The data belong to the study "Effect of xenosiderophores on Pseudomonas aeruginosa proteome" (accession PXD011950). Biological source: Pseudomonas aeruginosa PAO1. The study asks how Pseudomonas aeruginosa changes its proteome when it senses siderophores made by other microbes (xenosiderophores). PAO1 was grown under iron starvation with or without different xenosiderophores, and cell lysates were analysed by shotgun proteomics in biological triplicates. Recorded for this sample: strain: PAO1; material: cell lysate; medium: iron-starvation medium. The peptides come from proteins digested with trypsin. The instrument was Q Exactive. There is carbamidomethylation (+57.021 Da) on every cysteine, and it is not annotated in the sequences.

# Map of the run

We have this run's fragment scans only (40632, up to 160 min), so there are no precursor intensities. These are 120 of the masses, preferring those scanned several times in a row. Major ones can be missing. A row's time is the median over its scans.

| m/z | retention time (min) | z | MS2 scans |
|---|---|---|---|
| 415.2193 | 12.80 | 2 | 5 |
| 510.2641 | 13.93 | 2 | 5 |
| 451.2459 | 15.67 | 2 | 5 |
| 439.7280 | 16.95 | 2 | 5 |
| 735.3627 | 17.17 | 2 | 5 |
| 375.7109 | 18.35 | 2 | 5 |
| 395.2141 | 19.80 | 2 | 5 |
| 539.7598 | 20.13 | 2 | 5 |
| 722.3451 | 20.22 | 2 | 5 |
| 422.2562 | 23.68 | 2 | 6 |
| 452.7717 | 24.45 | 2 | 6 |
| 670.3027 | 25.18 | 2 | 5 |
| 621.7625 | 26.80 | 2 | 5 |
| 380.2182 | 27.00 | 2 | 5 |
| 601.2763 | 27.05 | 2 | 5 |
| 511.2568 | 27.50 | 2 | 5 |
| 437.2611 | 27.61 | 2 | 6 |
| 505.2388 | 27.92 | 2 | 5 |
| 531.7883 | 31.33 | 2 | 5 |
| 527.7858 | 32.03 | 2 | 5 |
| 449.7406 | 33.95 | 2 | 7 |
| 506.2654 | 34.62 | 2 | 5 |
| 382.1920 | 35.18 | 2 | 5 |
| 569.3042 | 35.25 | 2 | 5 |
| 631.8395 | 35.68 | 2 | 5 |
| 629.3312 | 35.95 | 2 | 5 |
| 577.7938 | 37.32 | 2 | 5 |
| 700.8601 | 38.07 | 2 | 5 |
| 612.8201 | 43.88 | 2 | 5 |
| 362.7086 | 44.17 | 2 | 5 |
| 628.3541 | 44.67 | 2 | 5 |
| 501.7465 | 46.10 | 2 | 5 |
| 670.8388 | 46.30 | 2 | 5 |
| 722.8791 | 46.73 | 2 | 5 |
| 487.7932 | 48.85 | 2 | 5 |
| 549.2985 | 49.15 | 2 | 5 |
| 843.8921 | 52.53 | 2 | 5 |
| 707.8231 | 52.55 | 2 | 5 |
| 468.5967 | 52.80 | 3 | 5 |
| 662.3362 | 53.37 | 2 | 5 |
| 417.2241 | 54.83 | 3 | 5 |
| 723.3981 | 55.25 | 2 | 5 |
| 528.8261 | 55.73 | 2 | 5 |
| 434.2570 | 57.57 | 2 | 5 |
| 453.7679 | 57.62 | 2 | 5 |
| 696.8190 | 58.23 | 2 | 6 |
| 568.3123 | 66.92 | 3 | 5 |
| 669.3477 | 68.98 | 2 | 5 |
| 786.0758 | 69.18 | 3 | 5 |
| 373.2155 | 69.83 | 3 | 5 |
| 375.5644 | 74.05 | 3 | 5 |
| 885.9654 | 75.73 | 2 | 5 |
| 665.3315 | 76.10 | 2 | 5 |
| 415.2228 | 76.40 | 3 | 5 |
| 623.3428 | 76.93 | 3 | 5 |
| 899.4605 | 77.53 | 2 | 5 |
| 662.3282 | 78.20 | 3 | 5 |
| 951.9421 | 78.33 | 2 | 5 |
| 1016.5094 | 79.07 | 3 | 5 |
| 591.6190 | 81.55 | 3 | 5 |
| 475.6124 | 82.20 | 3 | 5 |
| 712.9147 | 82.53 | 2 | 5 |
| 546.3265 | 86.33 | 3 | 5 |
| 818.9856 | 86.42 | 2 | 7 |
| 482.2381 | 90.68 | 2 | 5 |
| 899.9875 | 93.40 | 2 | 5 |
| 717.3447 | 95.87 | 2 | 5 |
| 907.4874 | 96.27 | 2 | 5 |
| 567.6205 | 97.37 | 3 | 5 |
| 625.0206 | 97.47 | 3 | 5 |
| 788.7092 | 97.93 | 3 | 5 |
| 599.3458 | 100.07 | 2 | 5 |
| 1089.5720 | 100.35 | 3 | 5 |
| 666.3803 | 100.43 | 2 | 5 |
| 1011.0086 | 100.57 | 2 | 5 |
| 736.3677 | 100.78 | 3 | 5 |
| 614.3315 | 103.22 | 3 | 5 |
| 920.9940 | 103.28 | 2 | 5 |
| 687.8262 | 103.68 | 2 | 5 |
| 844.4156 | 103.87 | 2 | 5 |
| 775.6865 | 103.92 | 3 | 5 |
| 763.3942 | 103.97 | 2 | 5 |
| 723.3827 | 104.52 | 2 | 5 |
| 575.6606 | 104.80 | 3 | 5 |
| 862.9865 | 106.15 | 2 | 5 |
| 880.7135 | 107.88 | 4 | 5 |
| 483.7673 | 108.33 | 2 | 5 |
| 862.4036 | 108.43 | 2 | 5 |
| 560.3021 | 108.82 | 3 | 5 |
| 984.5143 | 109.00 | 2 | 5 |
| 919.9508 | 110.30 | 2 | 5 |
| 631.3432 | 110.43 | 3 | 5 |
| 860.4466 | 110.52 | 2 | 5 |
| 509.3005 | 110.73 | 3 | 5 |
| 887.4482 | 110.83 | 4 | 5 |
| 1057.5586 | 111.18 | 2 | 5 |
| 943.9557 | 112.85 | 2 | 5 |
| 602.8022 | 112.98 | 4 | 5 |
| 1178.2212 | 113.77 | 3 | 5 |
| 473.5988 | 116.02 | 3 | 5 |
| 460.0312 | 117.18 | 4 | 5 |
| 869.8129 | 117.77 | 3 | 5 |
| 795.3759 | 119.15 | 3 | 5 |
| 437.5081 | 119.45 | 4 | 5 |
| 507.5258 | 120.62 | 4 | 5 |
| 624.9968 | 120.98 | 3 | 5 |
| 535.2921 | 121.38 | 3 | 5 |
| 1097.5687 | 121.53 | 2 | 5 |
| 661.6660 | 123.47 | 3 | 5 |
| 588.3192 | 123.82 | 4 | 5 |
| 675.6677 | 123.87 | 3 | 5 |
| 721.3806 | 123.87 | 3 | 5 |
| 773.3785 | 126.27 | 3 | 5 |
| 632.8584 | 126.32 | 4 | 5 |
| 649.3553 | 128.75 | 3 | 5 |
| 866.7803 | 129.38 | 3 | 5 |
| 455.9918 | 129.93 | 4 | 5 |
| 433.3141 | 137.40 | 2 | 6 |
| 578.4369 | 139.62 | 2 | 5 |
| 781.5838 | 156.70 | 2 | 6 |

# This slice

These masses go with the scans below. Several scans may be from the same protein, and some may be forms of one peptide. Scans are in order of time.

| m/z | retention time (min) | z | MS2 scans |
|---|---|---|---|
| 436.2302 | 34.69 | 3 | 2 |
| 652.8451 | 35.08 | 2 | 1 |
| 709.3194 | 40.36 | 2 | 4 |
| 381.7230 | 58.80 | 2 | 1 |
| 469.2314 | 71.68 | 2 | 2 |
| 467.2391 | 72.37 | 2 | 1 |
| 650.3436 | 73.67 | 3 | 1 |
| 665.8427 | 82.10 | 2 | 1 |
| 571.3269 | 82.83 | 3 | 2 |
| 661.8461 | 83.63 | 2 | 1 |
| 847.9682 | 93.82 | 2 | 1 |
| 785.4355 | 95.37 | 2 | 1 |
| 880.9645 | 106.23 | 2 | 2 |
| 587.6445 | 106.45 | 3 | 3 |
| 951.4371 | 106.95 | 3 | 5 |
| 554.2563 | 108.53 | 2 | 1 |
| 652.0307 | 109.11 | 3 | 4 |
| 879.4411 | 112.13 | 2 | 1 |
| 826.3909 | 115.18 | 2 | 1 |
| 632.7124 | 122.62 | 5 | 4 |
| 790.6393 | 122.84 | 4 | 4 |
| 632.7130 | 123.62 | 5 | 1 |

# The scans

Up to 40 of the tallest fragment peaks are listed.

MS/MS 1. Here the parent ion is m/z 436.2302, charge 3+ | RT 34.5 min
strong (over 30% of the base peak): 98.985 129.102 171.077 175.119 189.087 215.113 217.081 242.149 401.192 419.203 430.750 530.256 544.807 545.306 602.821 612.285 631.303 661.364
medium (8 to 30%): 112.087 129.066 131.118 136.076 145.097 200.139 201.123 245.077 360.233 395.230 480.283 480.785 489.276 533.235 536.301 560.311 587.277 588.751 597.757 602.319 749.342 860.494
Identified fragments: y3 360.233 | y4 489.276 | y5 560.311 | y6 661.364 | y7^2+ 395.230 | y8 860.494 | y8^2+ 430.750 | y9^2+ 480.283 | y10^2+ 544.807 | y11^2+ 602.319 | b2 217.081 | y1-H2O 129.102 | a2 189.087 | imm. R-NH3 112.087 | y9^2+ iso1 480.785 | y10^2+ iso1 545.306 | y11^2+ iso1 602.821
Candidates, best first:
1. TDEVAKTAEGRK selected as M+2 (0.90)

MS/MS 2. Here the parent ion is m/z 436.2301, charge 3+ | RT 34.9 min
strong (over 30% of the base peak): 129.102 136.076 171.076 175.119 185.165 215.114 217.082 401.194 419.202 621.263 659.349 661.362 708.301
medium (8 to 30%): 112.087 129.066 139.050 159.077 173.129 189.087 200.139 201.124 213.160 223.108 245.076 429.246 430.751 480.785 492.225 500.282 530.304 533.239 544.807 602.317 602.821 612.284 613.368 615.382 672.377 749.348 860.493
Identified fragments: y6 661.362 | y8 860.493 | y8^2+ 430.751 | y10^2+ 544.807 | y11^2+ 602.317 | b2 217.082 | y1-H2O 129.102 | a2 189.087 | imm. R-NH3 112.087 | y11^2+ iso1 602.821
Candidates, best first:
1. TDEVAKTAEGRK selected as M+2 (0.55)
2. none of these (0.45)

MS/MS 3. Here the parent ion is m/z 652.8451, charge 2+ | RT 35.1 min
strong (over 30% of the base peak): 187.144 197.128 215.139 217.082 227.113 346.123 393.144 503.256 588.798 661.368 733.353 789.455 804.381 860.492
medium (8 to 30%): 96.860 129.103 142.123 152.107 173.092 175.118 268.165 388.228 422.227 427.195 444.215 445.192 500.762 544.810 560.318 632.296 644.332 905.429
Identified fragments: y5 560.318 | y6 661.368 | y7 789.455 | y8 860.492 | y10^2+ 544.810 | b2 217.082 | b3 346.123 | b4 445.192 | b6 644.332 | y1-H2O 129.103
Candidates, best first:
1. TDEVAKTAEGRK (0.99)

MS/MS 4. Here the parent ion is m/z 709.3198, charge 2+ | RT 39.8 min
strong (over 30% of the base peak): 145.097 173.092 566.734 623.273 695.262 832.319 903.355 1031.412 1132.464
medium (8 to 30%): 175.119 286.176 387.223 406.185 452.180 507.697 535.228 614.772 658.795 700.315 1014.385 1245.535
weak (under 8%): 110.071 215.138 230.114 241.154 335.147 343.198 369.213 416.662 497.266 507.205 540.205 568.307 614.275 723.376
Identified fragments: y1 175.119 | y2 335.147 | y3 406.185 | y4 535.228 | y5 695.262 | y6 832.319 | y6^2+ 416.662 | y7 903.355 | y7^2+ 452.180 | y8 1031.412 | y9 1132.464 | y9^2+ 566.734 | y10 1245.535 | y10^2+ 623.273 | y11^2+ 658.795 | b2 173.092 | b3 286.176 | b4 387.223 | b7 723.376 | y8-NH3 1014.385 | y8-H2O^2+ 507.205 | y8-NH3^2+ 507.697 | y10-H2O^2+ 614.275 | b4-H2O 369.213 | b5-H2O 497.266 | b6-H2O 568.307 | a2 145.097 | prec-H2O^2+ 700.315 | internal LT 215.138 | internal TQ 230.114 | internal LTQ 343.198 | imm. H 110.071
Candidates, best first:
1. TALTQAHCEACR (0.99)

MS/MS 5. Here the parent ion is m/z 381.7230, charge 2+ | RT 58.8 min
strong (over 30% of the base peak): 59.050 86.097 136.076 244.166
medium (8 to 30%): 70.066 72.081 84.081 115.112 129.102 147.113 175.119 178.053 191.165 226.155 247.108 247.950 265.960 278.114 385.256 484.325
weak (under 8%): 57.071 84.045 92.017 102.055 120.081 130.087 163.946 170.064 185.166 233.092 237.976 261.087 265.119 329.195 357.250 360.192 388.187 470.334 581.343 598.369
Identified fragments: none
Candidates, best first: no confident match

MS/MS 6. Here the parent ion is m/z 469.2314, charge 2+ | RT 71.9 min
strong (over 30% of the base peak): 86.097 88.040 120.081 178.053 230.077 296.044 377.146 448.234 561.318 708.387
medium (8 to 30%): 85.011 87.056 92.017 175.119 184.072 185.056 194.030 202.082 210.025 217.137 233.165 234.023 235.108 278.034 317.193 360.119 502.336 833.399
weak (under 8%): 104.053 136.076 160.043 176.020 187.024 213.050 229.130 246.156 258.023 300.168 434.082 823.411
Identified fragments: y1 175.119 | y2 246.156 | y3 317.193 | y4 448.234 | y5 561.318 | y6 708.387 | y7 823.411 | b2 230.077 | b3 377.146 | y2-NH3 229.130 | y3-NH3 300.168 | b2-NH3 213.050 | b3-NH3 360.119 | a1 87.056 | a2 202.082 | imm. L/I 86.097 | imm. D 88.040 | imm. M 104.053 | imm. F 120.081
Candidates, best first:
1. NDFIMAAR (0.99)

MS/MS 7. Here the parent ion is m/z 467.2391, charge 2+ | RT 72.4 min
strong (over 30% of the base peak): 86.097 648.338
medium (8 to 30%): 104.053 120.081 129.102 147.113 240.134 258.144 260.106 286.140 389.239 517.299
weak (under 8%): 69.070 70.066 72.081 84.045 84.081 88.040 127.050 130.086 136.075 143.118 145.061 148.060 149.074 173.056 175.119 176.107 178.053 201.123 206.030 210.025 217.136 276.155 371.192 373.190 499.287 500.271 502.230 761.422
Identified fragments: y1 147.113 | y2 276.155 | y3 389.239 | y4 517.299 | y5 648.338 | y6 761.422 | b2 173.056 | b3 286.140 | y1-H2O 129.102 | y1-NH3 130.086 | y4-H2O 499.287 | y4-NH3 500.271 | a1 88.040 | a2 145.061 | a3 258.144 | internal MQ 260.106 | internal QLE 371.192 | internal IMQ 373.190 | internal MQLE 502.230 | imm. E-H2O 84.045 | imm. K-NH3 84.081 | imm. L/I 86.097 | imm. M 104.053
Candidates, best first:
1. DGIMQLEK (0.99)

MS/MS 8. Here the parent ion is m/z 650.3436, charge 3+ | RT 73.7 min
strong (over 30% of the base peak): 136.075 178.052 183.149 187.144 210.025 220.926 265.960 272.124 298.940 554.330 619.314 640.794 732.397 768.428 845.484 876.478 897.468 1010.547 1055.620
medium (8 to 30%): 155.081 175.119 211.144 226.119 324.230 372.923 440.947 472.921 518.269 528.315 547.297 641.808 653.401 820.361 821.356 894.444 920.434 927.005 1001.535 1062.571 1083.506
Identified fragments: none
Candidates, best first: not identified
Some peaks fit a peptide that may have been co-isolated: ATAPILITGASQR [z=2] - y1 175.119 | y5 518.269 | y6 619.314 | y7 732.397 | y8 845.484 | y10 1055.620

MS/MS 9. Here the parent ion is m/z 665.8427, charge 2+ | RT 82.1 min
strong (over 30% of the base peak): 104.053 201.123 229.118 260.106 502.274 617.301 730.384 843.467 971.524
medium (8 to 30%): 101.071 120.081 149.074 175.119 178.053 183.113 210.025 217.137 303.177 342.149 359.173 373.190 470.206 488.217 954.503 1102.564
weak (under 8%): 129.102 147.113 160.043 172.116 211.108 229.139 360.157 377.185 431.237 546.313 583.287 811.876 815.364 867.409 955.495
Identified fragments: y1 175.119 | y3 303.177 | y4 431.237 | y5 502.274 | y6 617.301 | y7 730.384 | y8 843.467 | y9 971.524 | y10 1102.564 | b2 229.118 | b3 360.157 | b4 488.217 | y9-NH3 954.503 | b2-H2O 211.108 | b3-H2O 342.149 | b4-H2O 470.206 | b5-H2O 583.287 | a2 201.123 | internal MQ 260.106 | internal VMQ 359.173 | internal MQI 373.190 | imm. Q 101.071 | imm. M 104.053
Candidates, best first:
1. EVMQIIDAQGAR (0.99)

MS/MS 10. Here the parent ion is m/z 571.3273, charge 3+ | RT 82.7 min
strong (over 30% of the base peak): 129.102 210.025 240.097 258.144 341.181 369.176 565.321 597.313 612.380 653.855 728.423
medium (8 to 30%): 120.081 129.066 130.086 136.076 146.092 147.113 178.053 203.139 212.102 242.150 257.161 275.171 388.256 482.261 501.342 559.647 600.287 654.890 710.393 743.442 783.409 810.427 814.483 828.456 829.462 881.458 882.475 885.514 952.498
Identified fragments: y1 147.113 | y2 275.171 | y3 388.256 | y4 501.342 | y6 743.442 | y7 814.483 | y8 885.514 | y12^2+ 654.890 | y13^2+ 728.423 | y1-H2O 129.102 | y1-NH3 130.086 | y2-H2O 257.161 | y2-NH3 258.144 | y5-NH3 612.380 | b2-NH3 240.097 | b5-NH3 600.287 | b7-NH3 810.427 | b8-NH3 881.458 | b9-NH3 952.498 | b11-H2O^2+ 597.313 | b12-H2O^2+ 653.855 | b13-H2O^2+ 710.393 | prec-H2O^3+ 565.321 | internal QL 242.150 | imm. F 120.081
Candidates, best first:
1. QQFGRPLAANQLIQK (0.99)

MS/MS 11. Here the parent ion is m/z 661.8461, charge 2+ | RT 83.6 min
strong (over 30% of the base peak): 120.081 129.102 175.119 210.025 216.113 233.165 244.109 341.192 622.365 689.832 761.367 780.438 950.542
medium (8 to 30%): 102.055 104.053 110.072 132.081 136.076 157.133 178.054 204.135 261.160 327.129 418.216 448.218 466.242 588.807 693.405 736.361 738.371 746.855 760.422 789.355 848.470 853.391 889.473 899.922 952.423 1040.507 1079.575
Identified fragments: y2 204.135 | y3 341.192 | y6 622.365 | y7 693.405 | y8 780.438 | y10 950.542 | y11 1079.575 | b2 244.109 | y1-H2O 129.102 | a2 216.113 | imm. E 102.055 | imm. H 110.072
Candidates, best first:
1. GWEGLSAPAIHGK (0.99)

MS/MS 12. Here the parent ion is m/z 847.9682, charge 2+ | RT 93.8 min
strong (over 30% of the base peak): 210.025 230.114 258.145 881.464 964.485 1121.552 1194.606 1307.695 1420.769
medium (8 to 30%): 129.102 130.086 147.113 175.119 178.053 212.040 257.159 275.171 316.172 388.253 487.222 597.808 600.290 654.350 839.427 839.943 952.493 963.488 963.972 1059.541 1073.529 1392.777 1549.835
Against scan 10, this peptide measures about 17.04 Da lighter. Recurring here: scan 10's y1, y2 and y3.
Identified fragments: y1 147.113 | y2 275.171 | y3 388.253 | b5 600.290 | b8 881.464 | b9 952.493 | b11 1194.606 | b11^2+ 597.808 | b12 1307.695 | b12^2+ 654.350 | b13 1420.769 | y1-H2O 129.102 | y1-NH3 130.086 | y2-H2O 257.159 | y2-NH3 258.145 | a13 1392.777
Candidates, best first:
1. [Gln->pyro-Glu]-QQFGRPLAANQLIQK (0.99)

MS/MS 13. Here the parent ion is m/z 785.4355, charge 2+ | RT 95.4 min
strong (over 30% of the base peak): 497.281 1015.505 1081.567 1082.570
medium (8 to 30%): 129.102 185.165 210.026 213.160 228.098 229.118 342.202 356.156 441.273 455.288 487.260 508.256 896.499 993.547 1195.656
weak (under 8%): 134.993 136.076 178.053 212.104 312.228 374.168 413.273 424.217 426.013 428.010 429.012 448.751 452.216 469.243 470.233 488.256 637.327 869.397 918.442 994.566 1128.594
Identified fragments: none
Candidates, best first: unknown

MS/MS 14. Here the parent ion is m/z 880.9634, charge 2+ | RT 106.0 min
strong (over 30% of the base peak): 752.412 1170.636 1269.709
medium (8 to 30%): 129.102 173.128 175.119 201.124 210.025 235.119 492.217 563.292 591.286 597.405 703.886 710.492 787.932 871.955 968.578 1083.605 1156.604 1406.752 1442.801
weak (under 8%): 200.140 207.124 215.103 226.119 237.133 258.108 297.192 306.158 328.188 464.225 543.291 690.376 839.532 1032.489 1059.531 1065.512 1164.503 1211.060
Identified fragments: y1 175.119 | y5 597.405 | y6 710.492 | y7 839.532 | y8 968.578 | y9 1083.605 | y10 1170.636 | y11 1269.709 | y12 1406.752 | y12^2+ 703.886 | y13^2+ 752.412 | y14^2+ 787.932 | b3 258.108 | b5 492.217 | b6 591.286 | b11 1164.503 | a5 464.225 | a6 563.292 | prec-H2O^2+ 871.955 | internal PH-CO 207.124 | internal PH 235.119 | internal HV 237.133 | internal APH 306.158
Candidates, best first:
1. ADAPHVSDEELPVLLR (0.99)

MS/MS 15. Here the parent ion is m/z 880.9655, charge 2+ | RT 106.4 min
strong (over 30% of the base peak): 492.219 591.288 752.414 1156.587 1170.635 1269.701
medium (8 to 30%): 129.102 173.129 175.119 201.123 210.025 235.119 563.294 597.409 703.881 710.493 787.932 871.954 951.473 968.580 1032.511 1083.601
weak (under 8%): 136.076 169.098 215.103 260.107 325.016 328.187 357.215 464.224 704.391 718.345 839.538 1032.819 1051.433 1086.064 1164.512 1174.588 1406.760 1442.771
Same precursor as scan 14 and at about the same time. The peaks in common include that scan's y8, y9, y10, y11, y12, y12^2+, y13^2+ and y14^2+.
Identified fragments: y1 175.119 | y5 597.409 | y6 710.493 | y7 839.538 | y8 968.580 | y9 1083.601 | y10 1170.635 | y11 1269.701 | y12 1406.760 | y12^2+ 703.881 | y13^2+ 752.414 | y14^2+ 787.932 | b5 492.219 | b6 591.288 | b10 1051.433 | b11 1164.512 | a5 464.224 | a6 563.294 | prec-H2O^2+ 871.954 | internal AP 169.098 | internal PH 235.119
Candidates, best first:
1. ADAPHVSDEELPVLLR (0.99)

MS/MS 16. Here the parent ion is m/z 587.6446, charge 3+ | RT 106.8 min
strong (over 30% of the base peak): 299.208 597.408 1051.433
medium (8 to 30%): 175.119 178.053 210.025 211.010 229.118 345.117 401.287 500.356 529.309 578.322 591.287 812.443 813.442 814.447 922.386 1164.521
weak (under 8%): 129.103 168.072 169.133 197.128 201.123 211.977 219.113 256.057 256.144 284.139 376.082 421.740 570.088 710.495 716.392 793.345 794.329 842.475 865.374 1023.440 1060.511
The same neutral mass as scan 14, in a different charge state. Recurring here: that scan's b6, b11, y1, y5 and y6.
Identified fragments: y1 175.119 | y3 401.287 | y4 500.356 | y5 597.408 | y5^2+ 299.208 | y6 710.495 | b6 591.287 | b8 793.345 | b9 922.386 | b10 1051.433 | b11 1164.521 | a10 1023.440 | internal PV-CO 169.133 | internal PV 197.128
Candidates, best first:
1. ADAPHVSDEELPVLLR (0.99)

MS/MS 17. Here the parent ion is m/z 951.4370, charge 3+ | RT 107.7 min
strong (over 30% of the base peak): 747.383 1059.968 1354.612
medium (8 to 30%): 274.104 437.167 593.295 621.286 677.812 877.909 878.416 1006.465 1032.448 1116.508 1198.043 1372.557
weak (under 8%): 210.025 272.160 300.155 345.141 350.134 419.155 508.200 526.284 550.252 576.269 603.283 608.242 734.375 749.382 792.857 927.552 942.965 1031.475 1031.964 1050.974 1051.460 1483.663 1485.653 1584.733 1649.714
Identified fragments: y7 747.383 | y10 1006.465 | y13 1354.612 | y13^2+ 677.812 | y14 1483.663 | y15^2+ 792.857 | y17^2+ 877.909 | y19^2+ 1031.475 | y20^2+ 1059.968 | y21^2+ 1116.508 | y22^2+ 1198.043 | b3 272.160 | b6 621.286 | b7 734.375 | y20-H2O^2+ 1050.974 | y20-NH3^2+ 1051.460 | b6-H2O 603.283 | a6 593.295 | internal SGE 274.104 | internal ASGE 345.141 | internal GEY 350.134 | internal SGEY 437.167 | internal PNHGSD 608.242 | y17^2+ iso1 878.416
Candidates, best first:
1. LASGEYIGCFGLTEPNHGSDPGSMVTR (0.90)

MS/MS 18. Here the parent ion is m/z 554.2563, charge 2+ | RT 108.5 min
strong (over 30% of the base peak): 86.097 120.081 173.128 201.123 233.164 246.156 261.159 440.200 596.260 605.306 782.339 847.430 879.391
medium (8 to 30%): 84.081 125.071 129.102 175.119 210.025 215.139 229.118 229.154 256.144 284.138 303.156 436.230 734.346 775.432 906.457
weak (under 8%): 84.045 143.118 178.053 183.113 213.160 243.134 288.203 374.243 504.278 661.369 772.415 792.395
Identified fragments: y1 175.119 | y3 436.230 | y4 596.260 | y5 782.339 | y6 879.391 | y6^2+ 440.200 | b2 229.118 | a2 201.123 | internal PW-CO 256.144 | internal PW 284.138 | imm. L/I 86.097 | imm. F 120.081
Candidates, best first:
1. DLPWCFNR (0.99)
Likely interfering peptide: FILEPFDAR [z=2] - y2 246.156 | b2 261.159 | b3 374.243 | y5 605.306 | y6 734.346 | y7 847.430

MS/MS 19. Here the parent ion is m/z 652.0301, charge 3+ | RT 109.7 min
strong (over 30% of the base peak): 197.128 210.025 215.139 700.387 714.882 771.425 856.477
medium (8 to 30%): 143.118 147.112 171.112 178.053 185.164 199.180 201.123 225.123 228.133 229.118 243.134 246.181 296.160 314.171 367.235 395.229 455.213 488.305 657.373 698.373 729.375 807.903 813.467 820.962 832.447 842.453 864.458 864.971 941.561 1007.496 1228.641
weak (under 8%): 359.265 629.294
Identified fragments: y1 147.112 | y11^2+ 700.387 | y14^2+ 820.962 | y15^2+ 856.477 | b2 243.134 | b3 314.171 | y2-NH3 201.123 | b2-H2O 225.123 | b3-H2O 296.160 | a2 215.139
Candidates, best first:
1. ELALAGREPALCRWLAK (0.65)
2. none of these (0.35)

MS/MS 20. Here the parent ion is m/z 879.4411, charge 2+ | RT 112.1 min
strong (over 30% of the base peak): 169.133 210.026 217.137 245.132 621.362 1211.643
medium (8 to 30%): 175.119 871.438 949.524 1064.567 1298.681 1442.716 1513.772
Identified fragments: y5 621.362 | y8 949.524 | y9 1064.567 | y10 1211.643 | y11 1298.681 | y13 1442.716 | y14 1513.772 | b2 245.132 | a2 217.137
Candidates, best first:
1. LMASGSFDTLNPYTLK (0.90)

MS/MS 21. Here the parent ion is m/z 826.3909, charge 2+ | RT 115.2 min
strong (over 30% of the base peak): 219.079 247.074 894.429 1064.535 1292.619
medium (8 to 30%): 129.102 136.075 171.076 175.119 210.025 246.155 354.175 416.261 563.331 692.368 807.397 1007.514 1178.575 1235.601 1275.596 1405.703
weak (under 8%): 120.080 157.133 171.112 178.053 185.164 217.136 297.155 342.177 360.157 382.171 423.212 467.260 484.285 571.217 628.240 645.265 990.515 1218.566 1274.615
Identified fragments: y1 175.119 | y2 246.155 | y4 416.261 | y5 563.331 | y6 692.368 | y7 807.397 | y8 894.429 | y9 1007.514 | y10 1064.535 | y11 1178.575 | y12 1235.601 | y13 1292.619 | y14 1405.703 | b2 247.074 | b3 360.157 | b7 645.265 | y12-NH3 1218.566 | y13-H2O 1274.615 | y13-NH3 1275.596 | b6-NH3 571.217 | b7-NH3 628.240 | a2 219.079 | internal LG 171.112 | internal LGGN 342.177 | imm. F 120.080
Candidates, best first:
1. DMLGGNGISDEFGIAR (0.99)

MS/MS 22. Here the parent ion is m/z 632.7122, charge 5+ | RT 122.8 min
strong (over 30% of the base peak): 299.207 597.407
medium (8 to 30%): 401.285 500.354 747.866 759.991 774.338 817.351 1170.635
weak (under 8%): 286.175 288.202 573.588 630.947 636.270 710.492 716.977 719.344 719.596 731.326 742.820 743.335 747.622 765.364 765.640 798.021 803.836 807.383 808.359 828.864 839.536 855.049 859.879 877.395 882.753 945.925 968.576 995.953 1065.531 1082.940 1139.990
Against scan 15, this peptide measures about 1398.61 Da heavier. Recurring here: scan 15's y5, y6, y7, y8 and y10.
Identified fragments: y2 288.202 | y3 401.285 | y4 500.354 | y5 597.407 | y5^2+ 299.207 | y6 710.492 | y7 839.536 | y8 968.576 | y10 1170.635 | b3 286.175 | b15^2+ 828.864 | b16^2+ 877.395 | b17^2+ 945.925 | b17^3+ 630.947 | b20^3+ 731.326 | b21^3+ 774.338 | b22^3+ 817.351 | b23^3+ 855.049 | y19-H2O^2+ 1065.531
Candidates, best first:
1. TALTQAHCEACRADAPHVSDEELPVLLR (0.90)

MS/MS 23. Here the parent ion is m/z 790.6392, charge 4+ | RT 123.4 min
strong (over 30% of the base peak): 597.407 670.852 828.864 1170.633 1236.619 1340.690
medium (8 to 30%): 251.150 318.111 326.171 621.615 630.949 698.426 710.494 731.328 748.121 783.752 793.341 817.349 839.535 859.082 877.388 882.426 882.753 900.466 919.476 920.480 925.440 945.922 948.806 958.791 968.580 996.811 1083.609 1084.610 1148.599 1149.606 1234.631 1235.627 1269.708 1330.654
The same neutral mass as scan 22, at another charge. Shared peaks include scan 22's b17^3+, b20^3+, b22^3+, y5, y6, y7, y8 and y10.
Identified fragments: y5 597.407 | y6 710.494 | y7 839.535 | y8 968.580 | y9 1083.609 | y10 1170.633 | y11 1269.708 | y23^3+ 882.426 | y25^3+ 958.791 | b14^2+ 793.341 | b15^2+ 828.864 | b16^2+ 877.388 | b17^2+ 945.922 | b17^3+ 630.949 | b20^3+ 731.328 | b22^3+ 817.349 | y23^3+ iso1 882.753 | y9 iso1 1084.610
Candidates, best first:
1. TALTQAHCEACRADAPHVSDEELPVLLR (0.90)

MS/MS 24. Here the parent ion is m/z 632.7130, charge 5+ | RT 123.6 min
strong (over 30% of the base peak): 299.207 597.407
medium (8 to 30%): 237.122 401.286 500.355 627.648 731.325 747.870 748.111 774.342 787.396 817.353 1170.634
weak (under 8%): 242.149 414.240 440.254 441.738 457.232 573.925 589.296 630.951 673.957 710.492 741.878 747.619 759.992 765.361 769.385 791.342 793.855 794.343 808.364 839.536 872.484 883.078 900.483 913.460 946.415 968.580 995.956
Same neutral mass as scan 23, at another charge and at about the same time. The peaks in common include that scan's b17^3+, b20^3+, b22^3+, y5, y6, y7, y8 and y10.
Identified fragments: y3 401.286 | y4 500.355 | y5 597.407 | y5^2+ 299.207 | y6 710.492 | y7 839.536 | y8 968.580 | y10 1170.634 | b17^3+ 630.951 | b20^3+ 731.325 | b21^3+ 774.342 | b22^3+ 817.353
Candidates, best first:
1. TALTQAHCEACRADAPHVSDEELPVLLR (0.90)

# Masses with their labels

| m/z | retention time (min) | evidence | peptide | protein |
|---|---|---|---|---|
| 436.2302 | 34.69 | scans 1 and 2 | TDEVAKTAEGRK selected as M+2 | phhB |
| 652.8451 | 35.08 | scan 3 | TDEVAKTAEGRK | phhB |
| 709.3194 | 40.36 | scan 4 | TALTQAHCEACR | phhB |
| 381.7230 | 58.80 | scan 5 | unlabelled | - |
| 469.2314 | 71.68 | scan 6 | NDFIMAAR | phhB |
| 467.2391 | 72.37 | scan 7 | DGIMQLEK | phhB |
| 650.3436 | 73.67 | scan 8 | unlabelled | - |
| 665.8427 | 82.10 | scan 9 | EVMQIIDAQGAR | pyrE |
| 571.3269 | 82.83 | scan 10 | QQFGRPLAANQLIQK | gcdH |
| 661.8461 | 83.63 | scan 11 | GWEGLSAPAIHGK | gcdH |
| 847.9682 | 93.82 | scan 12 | [Gln->pyro-Glu]-QQFGRPLAANQLIQK | gcdH |
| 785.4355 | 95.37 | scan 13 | unlabelled | - |
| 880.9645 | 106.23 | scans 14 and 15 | ADAPHVSDEELPVLLR | phhB |
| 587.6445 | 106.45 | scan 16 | ADAPHVSDEELPVLLR | phhB |
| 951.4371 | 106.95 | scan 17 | LASGEYIGCFGLTEPNHGSDPGSMVTR | gcdH |
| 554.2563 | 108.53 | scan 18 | DLPWCFNR | pyrE |
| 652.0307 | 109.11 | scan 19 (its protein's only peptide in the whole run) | ELALAGREPALCRWLAK (uncertain) | truD, if the peptide is right (rests on one peptide) |
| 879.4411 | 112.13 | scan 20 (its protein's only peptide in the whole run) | LMASGSFDTLNPYTLK | Probable solute-binding protein (Q9I2T3) (rests on one peptide) |
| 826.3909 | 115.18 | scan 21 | DMLGGNGISDEFGIAR | gcdH |
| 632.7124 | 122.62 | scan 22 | TALTQAHCEACRADAPHVSDEELPVLLR | phhB |
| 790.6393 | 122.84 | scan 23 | TALTQAHCEACRADAPHVSDEELPVLLR | phhB |
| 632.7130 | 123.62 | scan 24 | TALTQAHCEACRADAPHVSDEELPVLLR | phhB |

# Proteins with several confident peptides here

- Scans 1, 3, 4, 6, 7, 14, 15, 16, 22, 23 and 24: 6 peptides of Pterin-4-alpha-carbinolamine dehydratase (phhB, P43335). These scans cover residues 2-29, 40-47 and 99-118 of its 118 residues. Scan 2 may belong here too.
- Scans 9 and 18: 2 peptides of Orotate phosphoribosyltransferase (pyrE, P50587). These scans cover residues 92-99 and 135-146 of its 213 residues.
- Scans 10, 11, 12, 17 and 21: 4 peptides of glutaryl-CoA dehydrogenase (ETF) (gcdH, Q9I671). These scans cover residues 128-154, 199-211, 278-292 and 345-360 of its 393 residues.